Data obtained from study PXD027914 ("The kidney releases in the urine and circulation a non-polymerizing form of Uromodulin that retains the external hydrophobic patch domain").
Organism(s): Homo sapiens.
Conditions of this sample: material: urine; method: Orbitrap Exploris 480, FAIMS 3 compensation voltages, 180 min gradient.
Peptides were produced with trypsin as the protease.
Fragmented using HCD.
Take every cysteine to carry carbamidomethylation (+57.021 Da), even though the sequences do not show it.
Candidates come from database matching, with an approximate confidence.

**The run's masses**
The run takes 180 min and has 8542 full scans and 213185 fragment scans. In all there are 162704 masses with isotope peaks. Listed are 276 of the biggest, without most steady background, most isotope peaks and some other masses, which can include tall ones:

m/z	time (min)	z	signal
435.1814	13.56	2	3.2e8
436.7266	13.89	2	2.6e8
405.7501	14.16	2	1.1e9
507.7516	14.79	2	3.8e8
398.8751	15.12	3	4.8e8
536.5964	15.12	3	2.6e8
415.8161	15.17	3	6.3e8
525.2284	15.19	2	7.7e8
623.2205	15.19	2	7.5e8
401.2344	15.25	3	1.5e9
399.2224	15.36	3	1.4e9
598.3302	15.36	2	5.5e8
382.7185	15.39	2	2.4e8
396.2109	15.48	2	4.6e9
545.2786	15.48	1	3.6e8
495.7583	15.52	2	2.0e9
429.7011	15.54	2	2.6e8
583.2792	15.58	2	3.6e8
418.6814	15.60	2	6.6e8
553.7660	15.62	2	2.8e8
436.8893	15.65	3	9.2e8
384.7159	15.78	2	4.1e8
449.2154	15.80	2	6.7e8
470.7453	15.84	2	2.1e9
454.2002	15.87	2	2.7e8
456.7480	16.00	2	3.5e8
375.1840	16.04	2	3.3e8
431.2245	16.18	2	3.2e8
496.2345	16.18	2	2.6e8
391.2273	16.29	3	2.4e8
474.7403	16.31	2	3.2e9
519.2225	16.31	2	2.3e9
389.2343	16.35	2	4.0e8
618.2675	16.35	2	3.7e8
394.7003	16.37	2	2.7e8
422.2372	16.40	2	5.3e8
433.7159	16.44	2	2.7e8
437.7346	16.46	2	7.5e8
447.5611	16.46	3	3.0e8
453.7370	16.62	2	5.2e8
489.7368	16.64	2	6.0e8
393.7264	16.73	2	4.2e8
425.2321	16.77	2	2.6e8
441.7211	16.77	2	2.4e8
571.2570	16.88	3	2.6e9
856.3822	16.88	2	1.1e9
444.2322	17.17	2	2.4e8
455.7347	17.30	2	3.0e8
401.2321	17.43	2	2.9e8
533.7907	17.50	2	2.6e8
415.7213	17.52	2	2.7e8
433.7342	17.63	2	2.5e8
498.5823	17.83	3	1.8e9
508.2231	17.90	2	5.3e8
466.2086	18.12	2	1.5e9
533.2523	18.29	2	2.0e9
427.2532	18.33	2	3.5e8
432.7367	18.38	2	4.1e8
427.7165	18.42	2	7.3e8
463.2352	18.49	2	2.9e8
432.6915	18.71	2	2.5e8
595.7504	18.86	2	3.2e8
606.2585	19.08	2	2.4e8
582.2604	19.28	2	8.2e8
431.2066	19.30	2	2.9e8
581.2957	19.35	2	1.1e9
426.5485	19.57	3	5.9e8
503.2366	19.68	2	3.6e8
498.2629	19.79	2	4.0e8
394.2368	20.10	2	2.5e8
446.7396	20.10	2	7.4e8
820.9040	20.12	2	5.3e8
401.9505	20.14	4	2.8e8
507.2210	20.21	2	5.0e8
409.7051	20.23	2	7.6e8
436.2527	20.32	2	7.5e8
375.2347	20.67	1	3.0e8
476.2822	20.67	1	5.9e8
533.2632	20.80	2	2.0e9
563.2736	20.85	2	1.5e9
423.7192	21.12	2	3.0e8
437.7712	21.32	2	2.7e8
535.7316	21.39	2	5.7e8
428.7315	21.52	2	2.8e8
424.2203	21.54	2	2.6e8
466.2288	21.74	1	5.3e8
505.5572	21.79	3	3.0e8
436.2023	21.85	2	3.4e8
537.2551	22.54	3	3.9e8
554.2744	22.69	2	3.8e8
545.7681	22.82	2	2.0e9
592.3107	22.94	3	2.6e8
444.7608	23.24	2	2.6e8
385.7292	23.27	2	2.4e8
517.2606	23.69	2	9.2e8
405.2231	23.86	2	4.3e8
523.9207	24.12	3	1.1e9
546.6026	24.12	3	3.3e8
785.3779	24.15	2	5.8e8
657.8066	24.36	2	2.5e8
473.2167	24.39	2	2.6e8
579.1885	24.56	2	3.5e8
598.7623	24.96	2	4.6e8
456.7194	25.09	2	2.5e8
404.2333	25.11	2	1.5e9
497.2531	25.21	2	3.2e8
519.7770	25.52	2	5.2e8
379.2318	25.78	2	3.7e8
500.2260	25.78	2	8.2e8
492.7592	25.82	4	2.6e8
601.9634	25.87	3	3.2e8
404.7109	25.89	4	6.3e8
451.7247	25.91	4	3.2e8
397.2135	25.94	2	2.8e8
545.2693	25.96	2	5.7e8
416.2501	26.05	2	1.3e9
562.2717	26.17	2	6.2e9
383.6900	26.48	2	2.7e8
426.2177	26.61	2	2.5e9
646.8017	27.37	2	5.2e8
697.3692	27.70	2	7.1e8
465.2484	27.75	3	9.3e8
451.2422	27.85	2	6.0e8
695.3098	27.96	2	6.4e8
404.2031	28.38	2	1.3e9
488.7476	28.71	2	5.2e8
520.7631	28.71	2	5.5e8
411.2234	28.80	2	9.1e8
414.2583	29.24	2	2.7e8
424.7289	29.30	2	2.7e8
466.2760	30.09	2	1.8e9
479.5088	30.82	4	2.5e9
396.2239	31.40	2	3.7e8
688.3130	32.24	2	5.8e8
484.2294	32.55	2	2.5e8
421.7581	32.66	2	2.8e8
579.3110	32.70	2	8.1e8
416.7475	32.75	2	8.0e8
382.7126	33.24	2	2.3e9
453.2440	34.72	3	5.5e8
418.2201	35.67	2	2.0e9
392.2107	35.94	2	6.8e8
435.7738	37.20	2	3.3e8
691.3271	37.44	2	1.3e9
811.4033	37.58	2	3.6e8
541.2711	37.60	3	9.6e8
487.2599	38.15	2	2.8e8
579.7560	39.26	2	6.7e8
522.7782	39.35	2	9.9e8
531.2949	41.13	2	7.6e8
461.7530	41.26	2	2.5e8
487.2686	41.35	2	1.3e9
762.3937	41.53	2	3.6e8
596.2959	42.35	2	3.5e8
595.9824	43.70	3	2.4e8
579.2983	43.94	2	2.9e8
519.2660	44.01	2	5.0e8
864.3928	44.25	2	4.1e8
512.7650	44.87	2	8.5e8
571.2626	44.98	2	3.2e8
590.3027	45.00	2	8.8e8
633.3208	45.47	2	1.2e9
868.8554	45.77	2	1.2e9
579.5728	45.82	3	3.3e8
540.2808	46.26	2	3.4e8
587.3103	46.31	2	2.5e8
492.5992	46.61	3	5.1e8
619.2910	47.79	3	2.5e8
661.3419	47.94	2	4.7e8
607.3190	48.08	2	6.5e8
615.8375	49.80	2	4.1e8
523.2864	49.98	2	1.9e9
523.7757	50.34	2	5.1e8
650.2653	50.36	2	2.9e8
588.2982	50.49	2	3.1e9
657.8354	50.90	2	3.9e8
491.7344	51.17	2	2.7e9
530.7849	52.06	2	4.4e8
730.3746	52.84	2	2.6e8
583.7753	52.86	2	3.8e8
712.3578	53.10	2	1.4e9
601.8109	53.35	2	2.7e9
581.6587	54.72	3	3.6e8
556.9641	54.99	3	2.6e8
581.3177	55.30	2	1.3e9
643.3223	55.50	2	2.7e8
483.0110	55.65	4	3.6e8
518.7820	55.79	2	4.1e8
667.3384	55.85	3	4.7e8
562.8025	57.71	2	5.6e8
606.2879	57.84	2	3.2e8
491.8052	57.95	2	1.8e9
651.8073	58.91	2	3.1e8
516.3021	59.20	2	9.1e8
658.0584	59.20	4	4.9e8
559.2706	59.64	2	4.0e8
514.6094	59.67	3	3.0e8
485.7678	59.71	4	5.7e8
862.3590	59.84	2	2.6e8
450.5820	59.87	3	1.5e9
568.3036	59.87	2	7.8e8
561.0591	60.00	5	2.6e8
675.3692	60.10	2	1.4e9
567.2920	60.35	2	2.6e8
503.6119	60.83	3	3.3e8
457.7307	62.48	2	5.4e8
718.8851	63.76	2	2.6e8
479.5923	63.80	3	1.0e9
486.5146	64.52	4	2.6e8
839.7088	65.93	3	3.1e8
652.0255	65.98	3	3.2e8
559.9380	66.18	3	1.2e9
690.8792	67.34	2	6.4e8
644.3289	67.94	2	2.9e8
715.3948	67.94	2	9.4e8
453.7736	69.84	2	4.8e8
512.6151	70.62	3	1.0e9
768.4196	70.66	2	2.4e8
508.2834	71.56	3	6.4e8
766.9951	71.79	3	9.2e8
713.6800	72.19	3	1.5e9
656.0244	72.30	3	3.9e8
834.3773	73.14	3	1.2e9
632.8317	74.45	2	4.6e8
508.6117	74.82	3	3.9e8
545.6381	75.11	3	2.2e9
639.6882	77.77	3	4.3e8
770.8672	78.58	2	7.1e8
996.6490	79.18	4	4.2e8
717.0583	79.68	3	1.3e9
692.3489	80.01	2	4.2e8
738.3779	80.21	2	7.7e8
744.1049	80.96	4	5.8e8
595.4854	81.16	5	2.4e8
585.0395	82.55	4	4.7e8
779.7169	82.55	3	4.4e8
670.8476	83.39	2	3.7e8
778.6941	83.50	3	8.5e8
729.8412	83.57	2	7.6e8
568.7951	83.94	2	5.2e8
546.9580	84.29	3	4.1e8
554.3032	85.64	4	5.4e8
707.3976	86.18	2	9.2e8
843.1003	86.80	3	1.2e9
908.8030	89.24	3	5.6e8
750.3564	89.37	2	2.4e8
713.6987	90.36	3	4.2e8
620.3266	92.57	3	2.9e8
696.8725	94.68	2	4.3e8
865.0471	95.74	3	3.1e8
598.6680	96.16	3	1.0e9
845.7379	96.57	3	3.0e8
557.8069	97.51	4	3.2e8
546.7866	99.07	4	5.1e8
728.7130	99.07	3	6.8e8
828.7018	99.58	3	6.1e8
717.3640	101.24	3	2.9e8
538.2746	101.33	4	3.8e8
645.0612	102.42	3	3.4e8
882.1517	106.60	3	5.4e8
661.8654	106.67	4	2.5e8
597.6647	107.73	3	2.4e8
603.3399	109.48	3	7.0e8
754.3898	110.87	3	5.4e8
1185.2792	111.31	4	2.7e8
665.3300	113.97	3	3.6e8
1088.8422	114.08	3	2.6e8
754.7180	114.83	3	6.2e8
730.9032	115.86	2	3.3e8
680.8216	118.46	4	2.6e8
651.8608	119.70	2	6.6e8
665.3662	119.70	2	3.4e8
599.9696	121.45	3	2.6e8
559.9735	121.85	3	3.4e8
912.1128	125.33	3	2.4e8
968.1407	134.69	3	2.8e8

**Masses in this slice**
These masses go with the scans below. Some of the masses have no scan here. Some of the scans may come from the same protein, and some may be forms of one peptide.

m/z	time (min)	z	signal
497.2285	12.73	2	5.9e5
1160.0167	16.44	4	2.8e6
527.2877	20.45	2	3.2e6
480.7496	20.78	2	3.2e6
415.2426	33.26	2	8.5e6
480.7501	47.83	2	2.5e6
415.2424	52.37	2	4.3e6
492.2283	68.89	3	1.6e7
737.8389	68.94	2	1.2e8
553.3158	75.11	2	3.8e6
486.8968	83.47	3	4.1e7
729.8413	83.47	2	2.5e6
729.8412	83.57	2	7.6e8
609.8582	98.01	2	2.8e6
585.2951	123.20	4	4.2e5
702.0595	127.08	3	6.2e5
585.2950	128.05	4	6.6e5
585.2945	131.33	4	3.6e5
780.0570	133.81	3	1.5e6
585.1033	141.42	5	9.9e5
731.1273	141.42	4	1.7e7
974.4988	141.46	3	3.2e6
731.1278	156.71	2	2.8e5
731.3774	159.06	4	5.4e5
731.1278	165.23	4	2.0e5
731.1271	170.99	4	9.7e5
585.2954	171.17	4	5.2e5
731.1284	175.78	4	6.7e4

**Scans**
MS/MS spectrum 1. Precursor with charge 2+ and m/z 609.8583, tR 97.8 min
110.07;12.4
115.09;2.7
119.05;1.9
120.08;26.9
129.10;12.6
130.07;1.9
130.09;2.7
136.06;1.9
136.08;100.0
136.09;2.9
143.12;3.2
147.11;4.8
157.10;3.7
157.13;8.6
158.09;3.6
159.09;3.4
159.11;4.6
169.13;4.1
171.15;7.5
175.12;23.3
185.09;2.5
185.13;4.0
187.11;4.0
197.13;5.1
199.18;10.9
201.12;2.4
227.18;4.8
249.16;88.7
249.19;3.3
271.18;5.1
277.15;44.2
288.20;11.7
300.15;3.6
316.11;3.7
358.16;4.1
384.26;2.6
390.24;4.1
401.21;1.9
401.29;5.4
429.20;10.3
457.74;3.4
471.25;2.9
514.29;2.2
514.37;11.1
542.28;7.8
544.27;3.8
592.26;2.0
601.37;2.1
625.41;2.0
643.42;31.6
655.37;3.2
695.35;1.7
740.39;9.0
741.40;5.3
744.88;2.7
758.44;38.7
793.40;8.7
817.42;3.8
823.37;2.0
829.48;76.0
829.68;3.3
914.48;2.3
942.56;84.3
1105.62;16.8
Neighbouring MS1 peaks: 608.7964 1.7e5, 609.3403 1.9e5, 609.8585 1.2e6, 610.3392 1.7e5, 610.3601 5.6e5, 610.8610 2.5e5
Fragment annotation: {"imm. Y": 136.08, "LA-CO internal": 157.13, "y_1-NH3": 158.09, "y_1": 175.12, "LA internal": 185.13, "II-CO internal": 199.18, "II internal": 227.18, "a_2": 249.16, "y_2-NH3": 271.18, "b_2": 277.15, "y_2": 288.20, "LAD internal": 300.15, "ADE internal": 316.11, "DEI internal": 358.16, "y_3-NH3": 384.26, "b_3": 390.24, "y_3": 401.29, "LADE internal": 429.20, "DEII internal": 471.25, "y_4": 514.37, "y_5-H2O": 625.41, "y_5": 643.42, "y_6": 758.44, "y_7": 829.48, "y_8": 942.56, "y_9": 1105.62}
Best candidate: LYLADEIIIR
P(correct): 0.99
Source protein: Uromodulin (UMOD, P07911)

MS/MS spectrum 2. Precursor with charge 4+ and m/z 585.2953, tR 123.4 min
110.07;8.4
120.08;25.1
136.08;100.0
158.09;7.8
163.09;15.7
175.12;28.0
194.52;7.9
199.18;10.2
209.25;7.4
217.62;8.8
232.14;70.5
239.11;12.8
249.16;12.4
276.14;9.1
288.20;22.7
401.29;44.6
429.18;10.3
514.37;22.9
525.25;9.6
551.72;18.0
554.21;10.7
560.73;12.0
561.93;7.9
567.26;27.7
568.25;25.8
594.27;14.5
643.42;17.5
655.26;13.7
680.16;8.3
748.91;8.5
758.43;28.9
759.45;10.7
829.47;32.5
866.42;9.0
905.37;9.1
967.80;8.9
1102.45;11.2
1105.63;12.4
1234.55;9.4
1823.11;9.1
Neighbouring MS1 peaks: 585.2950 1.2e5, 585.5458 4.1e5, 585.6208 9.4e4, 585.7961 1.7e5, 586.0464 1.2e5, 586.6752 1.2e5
Relative to scan 1, this peptide measures about 1119.45 Da heavier. Shared peaks include scan 1's y_1, y_2, y_3, y_4, y_5, y_6, y_7 and y_9.
Fragment annotation: {"imm. H": 110.07, "imm. Y": 136.08, "y_1-NH3": 158.09, "y_1": 175.12, "TH internal": 239.11, "y_2": 288.20, "y_3": 401.29, "y_4": 514.37, "b_10-H2O^2": 551.72, "b_5": 554.21, "b_10^2": 560.73, "y_5": 643.42, "b_6": 655.26, "y_6": 758.43, "y_7": 829.47, "b_8": 905.37, "b_10-H2O": 1102.45, "y_9": 1105.63}
Best candidate: N[Deamidated]ETHATYSNTLYLADEIIIR
P(correct): 0.90
Source protein: Uromodulin (UMOD, P07911)

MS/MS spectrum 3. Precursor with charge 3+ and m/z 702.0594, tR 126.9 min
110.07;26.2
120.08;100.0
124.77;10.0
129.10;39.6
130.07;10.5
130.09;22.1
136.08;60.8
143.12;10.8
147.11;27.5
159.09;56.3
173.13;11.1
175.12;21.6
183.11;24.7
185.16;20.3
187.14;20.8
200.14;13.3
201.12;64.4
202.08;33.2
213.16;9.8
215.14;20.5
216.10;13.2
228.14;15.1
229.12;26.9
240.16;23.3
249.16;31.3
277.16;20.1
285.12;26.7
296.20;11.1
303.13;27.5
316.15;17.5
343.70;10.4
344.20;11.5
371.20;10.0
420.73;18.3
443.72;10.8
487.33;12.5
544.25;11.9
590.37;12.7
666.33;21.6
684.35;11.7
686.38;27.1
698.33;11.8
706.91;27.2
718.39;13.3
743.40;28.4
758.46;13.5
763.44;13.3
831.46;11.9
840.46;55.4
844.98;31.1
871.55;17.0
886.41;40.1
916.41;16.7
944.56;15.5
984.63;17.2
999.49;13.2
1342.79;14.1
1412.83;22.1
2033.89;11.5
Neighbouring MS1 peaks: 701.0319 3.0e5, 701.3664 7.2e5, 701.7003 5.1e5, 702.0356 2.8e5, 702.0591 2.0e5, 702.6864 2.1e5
Fragment annotation: {"y_1-H2O": 129.10, "y_1-NH3": 130.09, "imm. Y": 136.08, "y_1": 147.11, "b_2": 202.08, "b_3-H2O": 285.12, "b_3": 303.13, "y_4": 487.33, "y_12^2": 706.91, "b_13-NH3^2": 743.40, "y_6": 758.46, "y_13^2": 763.44, "y_14^2": 844.98, "y_7": 871.55, "y_8": 984.63, "y_12": 1412.83}
Best candidate: SNTLYLADEIIIRDLNIK
P(correct): 0.99
Source protein: Uromodulin (UMOD, P07911)

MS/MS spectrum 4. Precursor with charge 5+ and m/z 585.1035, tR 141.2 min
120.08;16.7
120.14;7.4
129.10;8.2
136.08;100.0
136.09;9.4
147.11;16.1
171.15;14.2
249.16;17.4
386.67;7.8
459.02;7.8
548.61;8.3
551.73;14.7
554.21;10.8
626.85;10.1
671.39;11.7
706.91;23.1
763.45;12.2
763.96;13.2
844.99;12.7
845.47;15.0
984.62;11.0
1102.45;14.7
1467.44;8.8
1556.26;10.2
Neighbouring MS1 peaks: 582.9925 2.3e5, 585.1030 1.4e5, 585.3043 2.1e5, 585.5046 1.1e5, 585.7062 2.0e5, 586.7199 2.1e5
Compared with scan 3, the neutral mass is about 817.32 Da heavier. Shared peaks include that scan's y_1, y_8, y_12^2, y_13^2 and y_14^2.
Fragment annotation: {"y_1-H2O": 129.10, "imm. Y": 136.08, "y_1": 147.11, "b_10-H2O^2": 551.73, "b_5": 554.21, "y_11^2": 671.39, "y_12^2": 706.91, "y_13^2": 763.45, "y_14^2": 844.99, "y_8": 984.62, "b_10-H2O": 1102.45}
Best candidate: N[Deamidated]ETHATYSNTLYLADEIIIRDLNIK
P(correct): 0.75
Competing matches: NETHATYSN[Deamidated]TLYLADEIIIRDLNIK (0.10)
Source protein: Uromodulin (UMOD, P07911)

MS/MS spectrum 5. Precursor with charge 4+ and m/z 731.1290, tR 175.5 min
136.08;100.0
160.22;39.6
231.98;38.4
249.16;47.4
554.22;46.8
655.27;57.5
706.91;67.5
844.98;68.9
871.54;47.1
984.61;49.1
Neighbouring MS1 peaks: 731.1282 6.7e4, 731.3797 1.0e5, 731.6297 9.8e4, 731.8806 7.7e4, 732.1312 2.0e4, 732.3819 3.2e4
Against scan 2, the neutral mass is about 583.33 Da heavier. The peaks in common include scan 2's b_5 and b_6. Moved by the same mass: that scan's y_2 to 871.54 (y_7 here), y_3 to 984.61 (y_8 here).
Fragment annotation: {"imm. Y": 136.08, "b_5": 554.22, "b_6": 655.27, "y_12^2": 706.91, "y_14^2": 844.98, "y_7": 871.54, "y_8": 984.61}
Best candidate: N[Deamidated]ETHATYSNTLYLADEIIIRDLNIK
P(correct): 0.80
Source protein: Uromodulin (UMOD, P07911), if the peptide is right

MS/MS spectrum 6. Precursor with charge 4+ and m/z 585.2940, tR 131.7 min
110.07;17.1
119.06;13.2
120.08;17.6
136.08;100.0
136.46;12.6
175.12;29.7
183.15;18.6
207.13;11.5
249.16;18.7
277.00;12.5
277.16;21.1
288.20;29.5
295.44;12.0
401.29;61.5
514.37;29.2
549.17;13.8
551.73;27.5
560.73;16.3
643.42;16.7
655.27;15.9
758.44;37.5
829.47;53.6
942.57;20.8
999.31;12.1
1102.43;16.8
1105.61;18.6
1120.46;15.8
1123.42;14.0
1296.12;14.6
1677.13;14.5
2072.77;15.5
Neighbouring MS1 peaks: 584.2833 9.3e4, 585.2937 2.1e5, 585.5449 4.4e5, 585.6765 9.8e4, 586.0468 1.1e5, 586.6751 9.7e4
The same precursor as scan 2, but 8 min later. The peaks in common include scan 2's y_1, y_2, y_3, y_4, y_5, y_6, y_7 and y_9.
Fragment annotation: {"imm. H": 110.07, "imm. Y": 136.08, "y_1": 175.12, "LY-CO internal": 249.16, "LY internal": 277.16, "y_2": 288.20, "y_3": 401.29, "y_4": 514.37, "b_10-H2O^2": 551.73, "b_10^2": 560.73, "y_5": 643.42, "b_6": 655.27, "y_6": 758.44, "y_7": 829.47, "y_8": 942.57, "b_10-H2O": 1102.43, "y_9": 1105.61, "b_10": 1120.46}
Best candidate: N[Deamidated]ETHATYSNTLYLADEIIIR
P(correct): 0.85
Competing matches: NETHATYSN[Deamidated]TLYLADEIIIR (0.05)
Source protein: Uromodulin (UMOD, P07911)

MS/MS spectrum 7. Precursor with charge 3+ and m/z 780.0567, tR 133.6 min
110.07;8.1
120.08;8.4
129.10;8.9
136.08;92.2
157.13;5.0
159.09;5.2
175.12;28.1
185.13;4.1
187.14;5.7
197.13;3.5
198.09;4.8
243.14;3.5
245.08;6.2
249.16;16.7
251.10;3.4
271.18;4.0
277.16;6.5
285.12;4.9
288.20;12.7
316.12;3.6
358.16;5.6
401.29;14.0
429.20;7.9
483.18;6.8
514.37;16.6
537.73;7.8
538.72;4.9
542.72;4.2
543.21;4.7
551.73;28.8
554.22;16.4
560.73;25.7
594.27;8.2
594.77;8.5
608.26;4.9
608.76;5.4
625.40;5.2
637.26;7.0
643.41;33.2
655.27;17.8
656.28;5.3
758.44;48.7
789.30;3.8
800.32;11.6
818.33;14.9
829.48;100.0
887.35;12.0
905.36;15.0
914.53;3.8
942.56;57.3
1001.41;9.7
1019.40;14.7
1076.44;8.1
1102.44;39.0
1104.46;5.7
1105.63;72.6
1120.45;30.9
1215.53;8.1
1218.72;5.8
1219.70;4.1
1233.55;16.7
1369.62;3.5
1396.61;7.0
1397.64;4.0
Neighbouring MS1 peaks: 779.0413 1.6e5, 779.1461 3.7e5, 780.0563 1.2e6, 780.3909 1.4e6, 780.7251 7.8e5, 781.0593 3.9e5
Same neutral mass as scan 6, at another charge, but 2 min later. The peaks in common include scan 6's y_2, y_3, y_4, y_5, y_6, y_7, y_8 and y_9.
Fragment annotation: {"imm. H": 110.07, "imm. Y": 136.08, "LA-CO internal": 157.13, "y_1": 175.12, "LA internal": 185.13, "EI internal": 243.14, "b_2": 245.08, "LY-CO internal": 249.16, "YS internal": 251.10, "y_2-NH3": 271.18, "LY internal": 277.16, "y_2": 288.20, "ADE internal": 316.12, "DEI internal": 358.16, "y_3": 401.29, "LADE internal": 429.20, "b_4": 483.18, "y_4": 514.37, "b_10-H2O^2": 551.73, "b_5": 554.22, "b_10^2": 560.73, "b_11-H2O^2": 608.26, "b_11-NH3^2": 608.76, "y_5-H2O": 625.40, "b_6-H2O": 637.26, "y_5": 643.41, "b_6": 655.27, "y_6": 758.44, "b_7-H2O": 800.32, "b_7": 818.33, "y_7": 829.48, "b_8-H2O": 887.35, "b_8": 905.36, "y_8": 942.56, "b_9-H2O": 1001.41, "b_9": 1019.40, "b_10-H2O": 1102.44, "y_9": 1105.63, "b_10": 1120.45, "b_11-H2O": 1215.53, "y_10": 1218.72, "b_11": 1233.55, "b_12": 1396.61}
Best candidate: N[Deamidated]ETHATYSNTLYLADEIIIR
P(correct): 0.99
Source protein: Uromodulin (UMOD, P07911)

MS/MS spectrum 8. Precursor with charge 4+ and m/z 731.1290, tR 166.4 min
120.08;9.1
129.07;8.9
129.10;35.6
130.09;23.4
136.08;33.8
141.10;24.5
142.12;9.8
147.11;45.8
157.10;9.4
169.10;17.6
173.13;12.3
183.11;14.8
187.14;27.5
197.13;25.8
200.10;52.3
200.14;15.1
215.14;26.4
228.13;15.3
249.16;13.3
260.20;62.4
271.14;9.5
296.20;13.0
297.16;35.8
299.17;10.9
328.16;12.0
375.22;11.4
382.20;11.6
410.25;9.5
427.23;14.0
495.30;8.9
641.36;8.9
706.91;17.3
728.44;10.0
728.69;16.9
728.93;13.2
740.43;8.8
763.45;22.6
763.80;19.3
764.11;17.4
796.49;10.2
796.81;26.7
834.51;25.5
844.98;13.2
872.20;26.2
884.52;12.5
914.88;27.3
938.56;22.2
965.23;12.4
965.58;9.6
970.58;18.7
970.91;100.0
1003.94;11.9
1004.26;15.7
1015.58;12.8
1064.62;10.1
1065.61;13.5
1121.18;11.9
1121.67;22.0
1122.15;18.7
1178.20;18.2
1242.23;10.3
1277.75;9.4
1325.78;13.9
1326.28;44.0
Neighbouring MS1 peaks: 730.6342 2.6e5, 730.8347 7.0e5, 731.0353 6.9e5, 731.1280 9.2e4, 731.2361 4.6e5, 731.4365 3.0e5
Fragment annotation: {"y_1-H2O": 129.10, "y_1-NH3": 130.09, "imm. Y": 136.08, "y_1": 147.11, "y_2": 260.20, "y_12^2": 706.91, "y_13^2": 763.45, "y_14^2": 844.98}
Best candidate: N[Deamidated]ETHATYSNTLYLADEIIIRDLNIK
P(correct): 0.30
Competing matches: NETHATYSN[Deamidated]TLYLADEIIIRDLNIK (0.20)
Source protein: Uromodulin (UMOD, P07911), if the peptide is right

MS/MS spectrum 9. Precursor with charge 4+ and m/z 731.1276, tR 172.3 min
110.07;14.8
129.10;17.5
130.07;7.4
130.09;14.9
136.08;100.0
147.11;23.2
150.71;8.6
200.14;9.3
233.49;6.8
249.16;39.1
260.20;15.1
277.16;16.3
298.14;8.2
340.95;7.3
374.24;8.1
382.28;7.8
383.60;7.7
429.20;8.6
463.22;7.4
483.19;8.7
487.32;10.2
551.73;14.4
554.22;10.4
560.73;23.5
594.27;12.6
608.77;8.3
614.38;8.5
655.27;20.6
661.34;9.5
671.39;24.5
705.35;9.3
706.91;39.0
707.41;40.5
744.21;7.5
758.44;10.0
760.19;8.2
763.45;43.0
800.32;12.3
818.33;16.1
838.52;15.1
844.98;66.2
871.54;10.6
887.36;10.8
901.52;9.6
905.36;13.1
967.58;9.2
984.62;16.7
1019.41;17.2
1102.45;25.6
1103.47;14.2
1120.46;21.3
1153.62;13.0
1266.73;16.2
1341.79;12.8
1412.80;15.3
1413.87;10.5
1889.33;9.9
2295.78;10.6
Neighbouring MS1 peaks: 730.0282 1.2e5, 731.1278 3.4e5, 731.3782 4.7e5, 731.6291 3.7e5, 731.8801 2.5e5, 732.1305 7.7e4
Against scan 2, the neutral mass is about 583.33 Da heavier. The peaks in common include scan 2's b_5, b_6, b_8 and b_10^2. Moved by the same mass: that scan's y_1 to 758.44 (y_6 here), y_2 to 871.54 (y_7 here), y_3 to 984.62 (y_8 here), y_7 to 1412.80 (y_12 here).
Fragment annotation: {"imm. H": 110.07, "y_1-H2O": 129.10, "y_1-NH3": 130.09, "imm. Y": 136.08, "y_1": 147.11, "LY-CO internal": 249.16, "y_2": 260.20, "LY internal": 277.16, "y_3": 374.24, "LADE internal": 429.20, "YLAD internal": 463.22, "b_4": 483.19, "y_4": 487.32, "b_10-H2O^2": 551.73, "b_5": 554.22, "b_10^2": 560.73, "b_6": 655.27, "y_11^2": 671.39, "y_12^2": 706.91, "y_12^2 13C": 707.41, "y_6": 758.44, "y_13^2": 763.45, "b_7-H2O": 800.32, "b_7": 818.33, "y_14^2": 844.98, "y_7": 871.54, "b_8-H2O": 887.36, "y_15^2": 901.52, "b_8": 905.36, "y_8-NH3": 967.58, "y_8": 984.62, "b_9": 1019.41, "b_10-H2O": 1102.45, "b_10": 1120.46, "y_11": 1341.79, "y_12": 1412.80}
Best candidate: N[Deamidated]ETHATYSNTLYLADEIIIRDLNIK
P(correct): 0.98
Source protein: Uromodulin (UMOD, P07911)

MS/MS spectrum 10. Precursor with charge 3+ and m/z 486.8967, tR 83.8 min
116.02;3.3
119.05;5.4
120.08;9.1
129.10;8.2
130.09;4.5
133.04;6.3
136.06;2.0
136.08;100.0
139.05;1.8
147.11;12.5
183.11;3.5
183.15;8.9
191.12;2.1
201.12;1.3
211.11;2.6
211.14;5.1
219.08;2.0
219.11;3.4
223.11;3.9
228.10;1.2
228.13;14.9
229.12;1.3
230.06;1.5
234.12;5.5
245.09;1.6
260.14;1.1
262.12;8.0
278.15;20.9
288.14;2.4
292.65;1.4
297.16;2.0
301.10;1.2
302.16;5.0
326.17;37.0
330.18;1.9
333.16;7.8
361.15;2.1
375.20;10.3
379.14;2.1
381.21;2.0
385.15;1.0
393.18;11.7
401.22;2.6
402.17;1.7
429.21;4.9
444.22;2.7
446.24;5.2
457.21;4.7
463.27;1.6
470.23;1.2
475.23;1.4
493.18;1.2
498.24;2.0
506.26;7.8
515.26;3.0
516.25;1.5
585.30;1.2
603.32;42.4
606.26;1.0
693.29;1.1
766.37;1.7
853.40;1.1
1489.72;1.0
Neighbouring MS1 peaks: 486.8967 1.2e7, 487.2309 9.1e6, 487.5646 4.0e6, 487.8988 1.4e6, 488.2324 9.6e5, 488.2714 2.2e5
Fragment annotation: {"imm. F": 120.08, "y_1-H2O": 129.10, "y_1-NH3": 130.09, "imm. C(cam)": 133.04, "imm. Y": 136.08, "y_1": 147.11, "PL-CO internal": 183.15, "FA-CO internal": 191.12, "LD-CO internal": 201.12, "b_2-NH3": 211.11, "PL internal": 211.14, "FA internal": 219.11, "b_2": 228.13, "LD internal": 229.12, "NF-CO internal": 234.12, "y_2-H2O": 260.14, "NF internal": 262.12, "y_2": 278.15, "y_5^2": 302.16, "PLD internal": 326.17, "NFA internal": 333.16, "b_3": 375.20, "FAC internal": 379.14, "y_3": 393.18, "b_4-NH3": 429.21, "b_4": 446.24, "PLDM internal": 457.21, "y_4": 506.26, "y_5-H2O": 585.30, "y_5": 603.32, "b_5": 606.26, "b_6": 693.29, "y_6": 766.37, "y_7": 853.40}
Best candidate: INFACSYPLDMK
P(correct): 0.99
Source protein: Uromodulin (UMOD, P07911)

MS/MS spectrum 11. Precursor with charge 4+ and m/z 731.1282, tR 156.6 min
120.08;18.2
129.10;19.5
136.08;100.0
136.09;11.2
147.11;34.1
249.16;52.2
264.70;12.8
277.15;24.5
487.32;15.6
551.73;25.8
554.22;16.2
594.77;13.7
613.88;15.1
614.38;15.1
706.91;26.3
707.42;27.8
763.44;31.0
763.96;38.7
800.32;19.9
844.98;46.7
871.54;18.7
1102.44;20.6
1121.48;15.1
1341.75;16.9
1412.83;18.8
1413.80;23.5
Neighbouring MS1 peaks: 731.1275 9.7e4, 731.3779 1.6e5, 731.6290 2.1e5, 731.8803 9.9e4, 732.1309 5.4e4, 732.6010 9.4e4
Same precursor as scan 9, but 16 min earlier. Shared peaks include scan 9's b_5, y_1, y_4, y_7, y_12, y_12^2, y_13^2 and y_14^2.
Fragment annotation: {"y_1-H2O": 129.10, "imm. Y": 136.08, "y_1": 147.11, "LY-CO internal": 249.16, "LY internal": 277.15, "y_4": 487.32, "b_10-H2O^2": 551.73, "b_5": 554.22, "y_10^2": 613.88, "y_12^2": 706.91, "y_13^2": 763.44, "b_7-H2O": 800.32, "y_14^2": 844.98, "y_7": 871.54, "b_10-H2O": 1102.44, "y_11": 1341.75, "y_12": 1412.83}
Best candidate: N[Deamidated]ETHATYSNTLYLADEIIIRDLNIK
P(correct): 0.85
Source protein: Uromodulin (UMOD, P07911)

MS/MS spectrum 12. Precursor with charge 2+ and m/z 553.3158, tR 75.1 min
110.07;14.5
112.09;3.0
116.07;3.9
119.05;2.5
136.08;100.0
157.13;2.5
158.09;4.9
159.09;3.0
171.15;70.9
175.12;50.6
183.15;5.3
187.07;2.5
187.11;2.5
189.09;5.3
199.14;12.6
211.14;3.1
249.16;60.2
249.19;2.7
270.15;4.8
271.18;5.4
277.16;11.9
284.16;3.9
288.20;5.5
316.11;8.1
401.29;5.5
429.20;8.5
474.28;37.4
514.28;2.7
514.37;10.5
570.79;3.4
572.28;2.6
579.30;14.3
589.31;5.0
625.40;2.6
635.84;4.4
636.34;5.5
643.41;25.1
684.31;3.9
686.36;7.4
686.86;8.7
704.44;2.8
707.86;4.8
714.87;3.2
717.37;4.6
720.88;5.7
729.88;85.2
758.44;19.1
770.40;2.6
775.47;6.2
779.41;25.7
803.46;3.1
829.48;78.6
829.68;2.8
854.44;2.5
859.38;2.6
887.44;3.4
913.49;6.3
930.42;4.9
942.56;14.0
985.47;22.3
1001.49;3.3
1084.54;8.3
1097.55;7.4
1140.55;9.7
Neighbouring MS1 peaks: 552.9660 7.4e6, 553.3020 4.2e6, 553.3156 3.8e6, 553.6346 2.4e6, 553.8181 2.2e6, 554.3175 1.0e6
Compared with scan 1, the neutral mass is about 113.09 Da lighter. The peaks in common include that scan's y_1, y_2, y_3, y_4, y_5, y_6, y_7 and y_8. Shifted by that mass: that scan's b_3 to 277.16 (b_2 here).
Fragment annotation: {"imm. R-NH3": 112.09, "imm. Y": 136.08, "y_1-NH3": 158.09, "y_1": 175.12, "AD internal": 187.07, "a_2": 249.16, "y_2-NH3": 271.18, "b_2": 277.16, "y_2": 288.20, "ADE internal": 316.11, "y_3": 401.29, "LADE internal": 429.20, "y_4": 514.37, "y_5-H2O": 625.40, "y_5": 643.41, "y_6": 758.44, "y_7": 829.48, "y_8": 942.56}
Best candidate: YLADEIIIR
P(correct): 0.99
Source protein: Uromodulin (UMOD, P07911)

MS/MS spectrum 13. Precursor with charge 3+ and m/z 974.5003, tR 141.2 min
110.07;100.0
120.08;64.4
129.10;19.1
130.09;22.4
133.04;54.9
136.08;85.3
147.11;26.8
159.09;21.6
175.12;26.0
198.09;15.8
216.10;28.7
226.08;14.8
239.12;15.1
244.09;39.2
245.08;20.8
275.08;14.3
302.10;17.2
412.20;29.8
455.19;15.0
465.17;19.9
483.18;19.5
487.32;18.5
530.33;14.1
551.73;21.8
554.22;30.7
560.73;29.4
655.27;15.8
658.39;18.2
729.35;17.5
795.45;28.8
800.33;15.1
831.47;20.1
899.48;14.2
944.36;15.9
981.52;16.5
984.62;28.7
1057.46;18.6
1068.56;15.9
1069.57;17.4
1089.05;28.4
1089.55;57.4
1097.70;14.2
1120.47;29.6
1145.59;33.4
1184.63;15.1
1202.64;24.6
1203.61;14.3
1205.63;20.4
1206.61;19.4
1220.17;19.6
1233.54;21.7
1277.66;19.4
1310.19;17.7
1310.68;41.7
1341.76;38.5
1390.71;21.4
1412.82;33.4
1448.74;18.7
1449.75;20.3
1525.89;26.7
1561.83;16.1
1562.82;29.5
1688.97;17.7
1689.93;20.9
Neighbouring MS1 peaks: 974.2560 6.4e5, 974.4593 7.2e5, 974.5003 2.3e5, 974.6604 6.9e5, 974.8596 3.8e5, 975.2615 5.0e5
The same neutral mass as scan 9, at another charge, but 31 min earlier. Shared peaks include scan 9's b_6, b_10, b_10^2, y_1, y_4, y_8, y_11 and y_12.
Fragment annotation: {"imm. H": 110.07, "y_1-H2O": 129.10, "y_1-NH3": 130.09, "imm. Y": 136.08, "y_1": 147.11, "NT-H2O internal": 198.09, "NT internal": 216.10, "TH internal": 239.12, "b_2": 245.08, "a_4": 455.19, "b_4-H2O": 465.17, "b_4": 483.18, "y_4": 487.32, "b_10-H2O^2": 551.73, "b_5": 554.22, "b_10^2": 560.73, "b_6": 655.27, "b_7-H2O": 800.33, "y_8": 984.62, "y_9": 1097.70, "b_10": 1120.47, "y_20^2": 1184.63, "y_21^2": 1220.17, "b_11": 1233.54, "y_11": 1341.76, "y_12": 1412.82, "y_13": 1525.89, "y_14": 1688.97}
Best candidate: N[Deamidated]ETHATYSNTLYLADEIIIRDLNIK
P(correct): 0.95
Source protein: Uromodulin (UMOD, P07911)

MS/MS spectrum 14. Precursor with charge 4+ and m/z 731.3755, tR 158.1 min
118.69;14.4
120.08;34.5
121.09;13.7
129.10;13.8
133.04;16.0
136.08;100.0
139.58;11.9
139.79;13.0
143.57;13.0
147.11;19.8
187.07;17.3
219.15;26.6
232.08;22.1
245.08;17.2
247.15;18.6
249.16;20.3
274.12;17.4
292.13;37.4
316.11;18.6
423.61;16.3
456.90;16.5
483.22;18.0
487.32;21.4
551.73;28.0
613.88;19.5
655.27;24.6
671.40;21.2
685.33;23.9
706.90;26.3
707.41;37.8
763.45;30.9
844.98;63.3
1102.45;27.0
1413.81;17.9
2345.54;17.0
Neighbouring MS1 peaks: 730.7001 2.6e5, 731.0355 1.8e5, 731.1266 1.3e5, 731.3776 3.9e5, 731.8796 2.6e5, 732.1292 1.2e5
Fragment annotation: {"y_1-H2O": 129.10, "imm. Y": 136.08, "y_1": 147.11, "AD internal": 187.07, "b_2": 245.08, "ADE internal": 316.11, "y_4": 487.32, "b_10-H2O^2": 551.73, "y_10^2": 613.88, "b_6": 655.27, "y_11^2": 671.40, "y_12^2": 706.90, "y_12^2 13C": 707.41, "y_13^2": 763.45, "y_14^2": 844.98, "b_10-H2O": 1102.45}
Best candidate: N[Deamidated]ETHATYSNTLYLADEIIIRDLNIK with an M+1 precursor
P(correct): 0.65
Competing matches: N[Deamidated]ETHATYSN[Deamidated]TLYLADEIIIRDLNIK (0.20)
Source protein: Uromodulin (UMOD, P07911)

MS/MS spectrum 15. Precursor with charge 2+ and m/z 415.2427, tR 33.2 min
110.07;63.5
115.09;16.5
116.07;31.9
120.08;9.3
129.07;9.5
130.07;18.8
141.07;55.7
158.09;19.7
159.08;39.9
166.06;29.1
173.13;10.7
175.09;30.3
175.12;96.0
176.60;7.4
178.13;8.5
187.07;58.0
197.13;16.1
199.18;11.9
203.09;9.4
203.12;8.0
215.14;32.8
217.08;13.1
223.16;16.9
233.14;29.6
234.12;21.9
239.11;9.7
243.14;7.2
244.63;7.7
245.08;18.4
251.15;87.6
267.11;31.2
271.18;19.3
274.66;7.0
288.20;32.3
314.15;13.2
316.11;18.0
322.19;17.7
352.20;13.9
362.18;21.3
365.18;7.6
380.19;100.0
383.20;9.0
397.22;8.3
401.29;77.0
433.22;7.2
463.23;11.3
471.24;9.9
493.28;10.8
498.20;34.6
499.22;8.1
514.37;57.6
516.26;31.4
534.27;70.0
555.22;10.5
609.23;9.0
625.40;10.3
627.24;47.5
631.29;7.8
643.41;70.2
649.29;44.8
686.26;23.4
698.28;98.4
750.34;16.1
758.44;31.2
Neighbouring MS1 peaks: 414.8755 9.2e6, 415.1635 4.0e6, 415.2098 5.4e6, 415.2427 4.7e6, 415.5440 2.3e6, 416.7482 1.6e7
Compared with scan 12, the neutral mass is about 276.15 Da lighter. Shared peaks include that scan's y_1, y_2, y_3, y_4, y_5 and y_6.
Fragment annotation: {"y_1-NH3": 158.09, "a_2": 159.08, "y_1": 175.12, "b_2": 187.07, "y_2-NH3": 271.18, "y_2": 288.20, "b_3": 316.11, "y_3": 401.29, "y_4": 514.37, "y_5-H2O": 625.40, "y_5": 643.41, "y_6": 758.44}
Best candidate: ADEIIIR
P(correct): 0.99
Source protein: Uromodulin (UMOD, P07911) (or a close relative)

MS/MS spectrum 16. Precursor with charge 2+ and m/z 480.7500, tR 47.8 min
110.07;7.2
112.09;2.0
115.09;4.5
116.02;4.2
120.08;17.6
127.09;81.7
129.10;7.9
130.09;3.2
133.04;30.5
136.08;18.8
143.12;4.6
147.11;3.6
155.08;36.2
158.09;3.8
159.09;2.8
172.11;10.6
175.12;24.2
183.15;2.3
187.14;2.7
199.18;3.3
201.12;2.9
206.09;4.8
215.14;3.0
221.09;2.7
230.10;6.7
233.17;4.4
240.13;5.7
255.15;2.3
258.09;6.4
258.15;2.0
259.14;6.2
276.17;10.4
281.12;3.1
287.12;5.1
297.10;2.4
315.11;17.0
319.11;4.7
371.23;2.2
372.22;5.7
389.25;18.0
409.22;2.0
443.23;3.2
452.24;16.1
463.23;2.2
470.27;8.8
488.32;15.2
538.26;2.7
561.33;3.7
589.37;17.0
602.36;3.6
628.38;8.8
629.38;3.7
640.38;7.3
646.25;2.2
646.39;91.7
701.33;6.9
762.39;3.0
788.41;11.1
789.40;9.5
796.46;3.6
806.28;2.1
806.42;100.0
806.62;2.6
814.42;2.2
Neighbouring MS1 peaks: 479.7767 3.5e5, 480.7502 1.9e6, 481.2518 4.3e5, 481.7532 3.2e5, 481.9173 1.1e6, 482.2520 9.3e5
Fragment annotation: {"imm. R-NH3": 112.09, "a_2": 127.09, "imm. C(cam)": 133.04, "b_2": 155.08, "y_1-NH3": 158.09, "y_1": 175.12, "LT-CO internal": 187.14, "TV internal": 201.12, "LT internal": 215.14, "PC-CO internal": 230.10, "GTV-H2O internal": 240.13, "PC internal": 258.09, "GTV internal": 258.15, "y_2-NH3": 259.14, "y_2": 276.17, "a_3": 287.12, "b_3-H2O": 297.10, "b_3": 315.11, "CGT internal": 319.11, "GTVL internal": 371.23, "y_3-NH3": 372.22, "y_3": 389.25, "y_8-H2O^2": 443.23, "y_8^2": 452.24, "y_4": 488.32, "y_5": 589.37, "y_6-H2O": 628.38, "y_6": 646.39, "y_7-H2O": 788.41, "y_7-NH3": 789.40, "y_7": 806.42}
Best candidate: GPCGTVLTR
P(correct): 0.99
Source protein: Uromodulin (UMOD, P07911)

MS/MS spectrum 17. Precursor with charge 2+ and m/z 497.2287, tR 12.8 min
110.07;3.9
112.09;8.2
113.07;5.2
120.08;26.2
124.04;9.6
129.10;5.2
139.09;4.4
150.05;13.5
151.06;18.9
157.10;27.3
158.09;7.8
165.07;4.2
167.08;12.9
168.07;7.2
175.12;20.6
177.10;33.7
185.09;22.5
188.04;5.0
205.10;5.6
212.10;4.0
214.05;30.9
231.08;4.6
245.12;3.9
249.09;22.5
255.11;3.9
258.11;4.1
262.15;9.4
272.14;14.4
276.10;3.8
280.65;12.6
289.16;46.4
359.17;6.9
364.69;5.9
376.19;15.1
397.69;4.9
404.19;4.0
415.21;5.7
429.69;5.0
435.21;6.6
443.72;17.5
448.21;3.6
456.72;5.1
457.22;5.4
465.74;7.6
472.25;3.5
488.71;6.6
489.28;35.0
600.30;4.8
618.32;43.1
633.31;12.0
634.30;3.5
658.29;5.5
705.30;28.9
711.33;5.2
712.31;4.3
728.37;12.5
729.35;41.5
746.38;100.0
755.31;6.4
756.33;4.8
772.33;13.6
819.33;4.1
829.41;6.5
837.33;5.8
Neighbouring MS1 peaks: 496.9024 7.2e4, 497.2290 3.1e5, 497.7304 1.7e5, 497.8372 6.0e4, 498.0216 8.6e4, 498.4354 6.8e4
Fragment annotation: {"imm. R-NH3": 112.09, "imm. F": 120.08, "y_1-NH3": 158.09, "y_1": 175.12, "a_2": 177.10, "b_2": 205.10, "y_2-NH3": 272.14, "y_4^2": 280.65, "y_2": 289.16, "y_3": 404.19, "p-NH3^2": 488.71, "y_5-NH3": 658.29, "b_6": 705.30, "y_6-NH3": 772.33}
Best candidate: GFNDRDNR
P(correct): 0.99
Source protein: Uromodulin (UMOD, P07911)

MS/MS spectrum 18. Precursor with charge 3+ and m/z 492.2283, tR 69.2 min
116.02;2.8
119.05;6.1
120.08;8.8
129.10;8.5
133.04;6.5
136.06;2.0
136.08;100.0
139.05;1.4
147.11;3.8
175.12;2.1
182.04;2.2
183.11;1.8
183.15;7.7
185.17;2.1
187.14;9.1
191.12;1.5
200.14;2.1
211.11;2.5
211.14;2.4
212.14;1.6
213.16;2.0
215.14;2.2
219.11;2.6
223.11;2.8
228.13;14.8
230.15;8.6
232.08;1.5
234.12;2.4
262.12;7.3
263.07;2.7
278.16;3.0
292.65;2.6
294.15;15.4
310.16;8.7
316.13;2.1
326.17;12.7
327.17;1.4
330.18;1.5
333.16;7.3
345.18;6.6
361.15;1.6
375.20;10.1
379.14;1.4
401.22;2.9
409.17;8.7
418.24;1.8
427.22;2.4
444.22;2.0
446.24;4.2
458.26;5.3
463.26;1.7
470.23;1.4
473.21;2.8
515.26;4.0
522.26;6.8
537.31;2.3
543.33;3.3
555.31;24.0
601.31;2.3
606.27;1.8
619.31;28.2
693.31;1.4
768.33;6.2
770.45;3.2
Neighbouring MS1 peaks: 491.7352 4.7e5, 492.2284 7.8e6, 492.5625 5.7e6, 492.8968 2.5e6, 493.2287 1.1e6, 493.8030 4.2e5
Compared with scan 10, the neutral mass is about 15.99 Da heavier. Recurring here: that scan's b_2, b_3, b_4, b_5, b_6 and y_1. Moved by the same mass, divided by the ion's charge: scan 10's y_2 to 294.15, y_3 to 409.17, y_4 to 522.26, y_5 to 619.31, y_5^2 to 310.16.
Fragment annotation: {"imm. F": 120.08, "y_1-H2O": 129.10, "imm. C(cam)": 133.04, "imm. Y": 136.08, "y_1": 147.11, "PL-CO internal": 183.15, "FA-CO internal": 191.12, "a_2": 200.14, "b_2-NH3": 211.11, "PL internal": 211.14, "FA internal": 219.11, "b_2": 228.13, "y_2-CH4SO": 230.15, "AC internal": 232.08, "NF-CO internal": 234.12, "NF internal": 262.12, "DM[Oxidation] internal": 263.07, "y_5-CH4SO^2": 278.16, "y_2": 294.15, "y_5^2": 310.16, "PLD internal": 326.17, "NFA internal": 333.16, "y_3-CH4SO": 345.18, "b_3": 375.20, "FAC internal": 379.14, "y_3": 409.17, "a_4": 418.24, "b_4": 446.24, "y_4-CH4SO": 458.26, "PLDM[Oxidation] internal": 473.21, "y_4": 522.26, "y_5-CH4SO": 555.31, "y_5-H2O": 601.31, "b_5": 606.27, "y_5": 619.31, "b_6": 693.31}
Best candidate: INFACSYPLDM[Oxidation]K
P(correct): 0.99
Source protein: Uromodulin (UMOD, P07911)

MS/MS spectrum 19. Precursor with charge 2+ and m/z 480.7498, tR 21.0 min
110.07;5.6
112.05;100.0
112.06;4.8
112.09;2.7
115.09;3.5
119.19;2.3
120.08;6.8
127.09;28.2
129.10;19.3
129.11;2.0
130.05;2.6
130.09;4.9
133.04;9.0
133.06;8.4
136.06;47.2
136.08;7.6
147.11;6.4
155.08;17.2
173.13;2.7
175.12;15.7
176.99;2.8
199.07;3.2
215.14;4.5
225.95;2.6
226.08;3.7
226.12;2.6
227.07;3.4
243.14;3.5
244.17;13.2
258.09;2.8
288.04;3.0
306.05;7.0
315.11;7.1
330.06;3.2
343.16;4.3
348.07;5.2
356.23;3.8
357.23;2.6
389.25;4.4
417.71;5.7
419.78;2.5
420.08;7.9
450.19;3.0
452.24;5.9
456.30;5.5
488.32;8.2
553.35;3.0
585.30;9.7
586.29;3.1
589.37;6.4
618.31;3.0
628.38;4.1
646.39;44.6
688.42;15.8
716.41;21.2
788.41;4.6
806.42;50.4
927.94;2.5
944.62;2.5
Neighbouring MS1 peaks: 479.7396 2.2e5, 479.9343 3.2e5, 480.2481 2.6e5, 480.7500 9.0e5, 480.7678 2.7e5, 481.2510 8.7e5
The same precursor as scan 16, but 27 min earlier. The peaks in common include scan 16's b_3, y_1, y_3, y_4, y_5, y_6, y_7 and y_8^2.
Fragment annotation: {"imm. R-NH3": 112.09, "a_2": 127.09, "imm. C(cam)": 133.04, "b_2": 155.08, "y_1": 175.12, "b_3": 315.11, "y_3": 389.25, "y_8^2": 452.24, "y_4": 488.32, "y_5": 589.37, "y_6-H2O": 628.38, "y_6": 646.39, "y_7-H2O": 788.41, "y_7": 806.42}
Best candidate: GPCGTVLTR
P(correct): 0.99
Source protein: Uromodulin (UMOD, P07911)

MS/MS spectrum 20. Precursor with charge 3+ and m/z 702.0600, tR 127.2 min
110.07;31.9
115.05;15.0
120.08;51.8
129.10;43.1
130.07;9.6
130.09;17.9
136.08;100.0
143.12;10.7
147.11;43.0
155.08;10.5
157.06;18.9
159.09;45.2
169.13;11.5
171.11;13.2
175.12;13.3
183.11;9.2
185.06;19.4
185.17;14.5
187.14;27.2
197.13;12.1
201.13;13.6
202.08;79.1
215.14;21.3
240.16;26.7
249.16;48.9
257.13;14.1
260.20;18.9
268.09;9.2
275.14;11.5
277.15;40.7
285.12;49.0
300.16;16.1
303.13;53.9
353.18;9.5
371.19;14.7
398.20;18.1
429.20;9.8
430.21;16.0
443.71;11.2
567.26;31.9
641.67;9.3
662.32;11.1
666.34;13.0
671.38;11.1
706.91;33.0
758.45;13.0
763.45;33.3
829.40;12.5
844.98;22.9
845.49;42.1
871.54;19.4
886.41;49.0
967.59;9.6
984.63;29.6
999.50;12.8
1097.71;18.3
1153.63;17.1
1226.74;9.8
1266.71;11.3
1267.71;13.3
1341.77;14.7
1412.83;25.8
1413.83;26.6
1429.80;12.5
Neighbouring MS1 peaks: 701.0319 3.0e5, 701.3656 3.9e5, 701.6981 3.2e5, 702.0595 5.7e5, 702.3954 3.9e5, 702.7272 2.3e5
Same precursor as scan 3 and at about the same time. The peaks in common include scan 3's y_1, y_6, y_7, y_8, y_12, y_12^2, y_13^2 and y_14^2.
Fragment annotation: {"y_1-H2O": 129.10, "y_1-NH3": 130.09, "imm. Y": 136.08, "y_1": 147.11, "b_2-NH3": 185.06, "TL-CO internal": 187.14, "TL-H2O internal": 197.13, "b_2": 202.08, "TL internal": 215.14, "LY-CO internal": 249.16, "y_2": 260.20, "a_3": 275.14, "LY internal": 277.15, "b_3-H2O": 285.12, "LAD internal": 300.16, "b_3": 303.13, "b_4-H2O": 398.20, "LADE internal": 429.20, "y_11^2": 671.38, "y_12^2": 706.91, "y_6": 758.45, "y_13^2": 763.45, "y_14^2": 844.98, "y_14^2 13C": 845.49, "y_7": 871.54, "y_8-NH3": 967.59, "y_8": 984.63, "y_9": 1097.71, "y_10": 1226.74, "y_11": 1341.77, "y_12": 1412.83, "y_12 13C": 1413.83}
Best candidate: SNTLYLADEIIIRDLNIK
P(correct): 0.99
Source protein: Uromodulin (UMOD, P07911)

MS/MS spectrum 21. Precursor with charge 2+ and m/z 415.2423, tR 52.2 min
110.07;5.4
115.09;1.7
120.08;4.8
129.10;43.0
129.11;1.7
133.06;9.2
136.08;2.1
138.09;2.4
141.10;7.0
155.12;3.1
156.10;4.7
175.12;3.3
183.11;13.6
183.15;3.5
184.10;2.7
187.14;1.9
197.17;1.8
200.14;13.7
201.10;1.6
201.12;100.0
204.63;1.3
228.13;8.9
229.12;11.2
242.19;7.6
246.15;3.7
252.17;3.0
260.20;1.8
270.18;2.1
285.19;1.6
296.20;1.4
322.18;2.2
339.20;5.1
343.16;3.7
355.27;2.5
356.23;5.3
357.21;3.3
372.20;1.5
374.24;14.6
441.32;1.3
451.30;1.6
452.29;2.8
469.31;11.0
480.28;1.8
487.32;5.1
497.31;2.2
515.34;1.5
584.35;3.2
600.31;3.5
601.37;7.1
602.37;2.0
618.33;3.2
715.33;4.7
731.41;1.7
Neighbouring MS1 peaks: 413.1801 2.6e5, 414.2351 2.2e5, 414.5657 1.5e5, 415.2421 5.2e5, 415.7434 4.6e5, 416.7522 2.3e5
Fragment annotation: {"y_1": 133.06, "a_2": 201.12, "y_2-H2O": 228.13, "b_2": 229.12, "IK internal": 242.19, "y_2": 246.15, "b_3": 343.16, "IKI internal": 355.27, "y_3-H2O": 356.23, "y_3-NH3": 357.21, "y_3": 374.24, "y_4-H2O": 469.31, "y_4": 487.32, "b_5": 584.35, "y_5": 601.37}
Best candidate: DLNIKIN
P(correct): 0.95
Source protein: Uromodulin (UMOD, P07911)

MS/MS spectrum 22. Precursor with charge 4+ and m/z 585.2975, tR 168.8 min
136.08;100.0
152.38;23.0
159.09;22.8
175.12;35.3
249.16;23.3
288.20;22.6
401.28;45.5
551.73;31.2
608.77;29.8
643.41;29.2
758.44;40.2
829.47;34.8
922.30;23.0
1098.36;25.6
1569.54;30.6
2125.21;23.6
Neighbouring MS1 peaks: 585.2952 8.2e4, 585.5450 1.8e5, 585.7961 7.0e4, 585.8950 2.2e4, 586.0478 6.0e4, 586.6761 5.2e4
Fragment annotation: {"imm. Y": 136.08, "y_1": 175.12, "y_2": 288.20, "y_3": 401.28, "b_10-NH3^2": 551.73, "y_5": 643.41, "y_7": 829.47}
Best candidate: NETHATYSNTLYLADEIIIR with an M+1 precursor
P(correct): 0.75
Competing matches: N[Deamidated]ETHATYSNTLYLADEIIIR (0.10); NETHATYSN[Deamidated]TLYLADEIIIR (0.05)
Source protein: Uromodulin (UMOD, P07911)

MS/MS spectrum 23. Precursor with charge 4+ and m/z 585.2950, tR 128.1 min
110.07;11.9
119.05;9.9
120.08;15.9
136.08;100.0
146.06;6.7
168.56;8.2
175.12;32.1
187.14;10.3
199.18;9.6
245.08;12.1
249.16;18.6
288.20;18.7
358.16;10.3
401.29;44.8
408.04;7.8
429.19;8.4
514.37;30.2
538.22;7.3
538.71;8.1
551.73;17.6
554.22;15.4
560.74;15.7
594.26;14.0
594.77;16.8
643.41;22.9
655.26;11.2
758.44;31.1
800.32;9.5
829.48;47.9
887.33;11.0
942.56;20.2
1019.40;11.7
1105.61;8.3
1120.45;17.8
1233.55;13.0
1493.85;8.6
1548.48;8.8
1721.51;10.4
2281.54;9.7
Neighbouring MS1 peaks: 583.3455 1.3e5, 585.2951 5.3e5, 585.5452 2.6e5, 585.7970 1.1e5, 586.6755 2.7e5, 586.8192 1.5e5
The same precursor as scan 2, but 5 min later. Shared peaks include that scan's y_1, y_2, y_3, y_4, y_5, y_6, y_7 and y_9.
Fragment annotation: {"imm. H": 110.07, "imm. Y": 136.08, "y_1": 175.12, "b_2": 245.08, "y_2": 288.20, "y_3": 401.29, "y_4": 514.37, "b_10-H2O^2": 551.73, "b_5": 554.22, "b_10^2": 560.74, "y_5": 643.41, "b_6": 655.26, "y_6": 758.44, "b_7-H2O": 800.32, "y_7": 829.48, "y_8": 942.56, "b_9": 1019.40, "y_9": 1105.61, "b_10": 1120.45, "b_11": 1233.55}
Best candidate: N[Deamidated]ETHATYSNTLYLADEIIIR
P(correct): 0.98
Source protein: Uromodulin (UMOD, P07911)

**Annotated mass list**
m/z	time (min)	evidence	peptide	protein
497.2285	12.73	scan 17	GFNDRDNR	UMOD
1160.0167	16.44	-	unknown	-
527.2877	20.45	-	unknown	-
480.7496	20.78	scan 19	GPCGTVLTR	UMOD
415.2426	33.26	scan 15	ADEIIIR	UMOD (or a close relative)
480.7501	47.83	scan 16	GPCGTVLTR	UMOD
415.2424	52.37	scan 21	DLNIKIN	UMOD
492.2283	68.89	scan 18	INFACSYPLDM[Oxidation]K	UMOD
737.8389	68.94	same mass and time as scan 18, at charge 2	INFACSYPLDM[Oxidation]K	UMOD
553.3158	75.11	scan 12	YLADEIIIR	UMOD
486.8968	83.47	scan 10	INFACSYPLDMK	UMOD
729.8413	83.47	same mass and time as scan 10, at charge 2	INFACSYPLDMK	UMOD
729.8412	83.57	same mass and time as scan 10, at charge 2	INFACSYPLDMK	UMOD
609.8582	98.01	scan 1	LYLADEIIIR	UMOD
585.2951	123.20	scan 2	N[Deamidated]ETHATYSNTLYLADEIIIR	UMOD
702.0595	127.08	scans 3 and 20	SNTLYLADEIIIRDLNIK	UMOD
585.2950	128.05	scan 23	N[Deamidated]ETHATYSNTLYLADEIIIR	UMOD
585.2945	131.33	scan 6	N[Deamidated]ETHATYSNTLYLADEIIIR	UMOD
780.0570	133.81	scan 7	N[Deamidated]ETHATYSNTLYLADEIIIR	UMOD
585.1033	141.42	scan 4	N[Deamidated]ETHATYSNTLYLADEIIIRDLNIK (uncertain)	UMOD
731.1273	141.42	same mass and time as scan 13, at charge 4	N[Deamidated]ETHATYSNTLYLADEIIIRDLNIK	UMOD
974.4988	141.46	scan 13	N[Deamidated]ETHATYSNTLYLADEIIIRDLNIK	UMOD
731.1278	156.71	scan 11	N[Deamidated]ETHATYSNTLYLADEIIIRDLNIK	UMOD
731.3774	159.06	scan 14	N[Deamidated]ETHATYSNTLYLADEIIIRDLNIK with an M+1 precursor (uncertain)	UMOD
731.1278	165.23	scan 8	N[Deamidated]ETHATYSNTLYLADEIIIRDLNIK (only a guess)	UMOD, if the peptide is right
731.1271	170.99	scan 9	N[Deamidated]ETHATYSNTLYLADEIIIRDLNIK	UMOD
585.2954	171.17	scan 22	NETHATYSNTLYLADEIIIR with an M+1 precursor (uncertain)	UMOD
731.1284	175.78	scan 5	N[Deamidated]ETHATYSNTLYLADEIIIRDLNIK (uncertain)	UMOD, if the peptide is right

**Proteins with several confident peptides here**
- Scans 1, 2, 3, 4, 6, 7, 9, 10, 11, 12, 13, 14, 15, 16, 17, 18, 19, 20, 21, 22 and 23: 10 peptides of Uromodulin (UMOD, P07911). These scans cover residues 368-375 and 387-432 of its 640 residues. 1 of the peptides could also come from a close relative. Scans 5 and 8 may belong here too.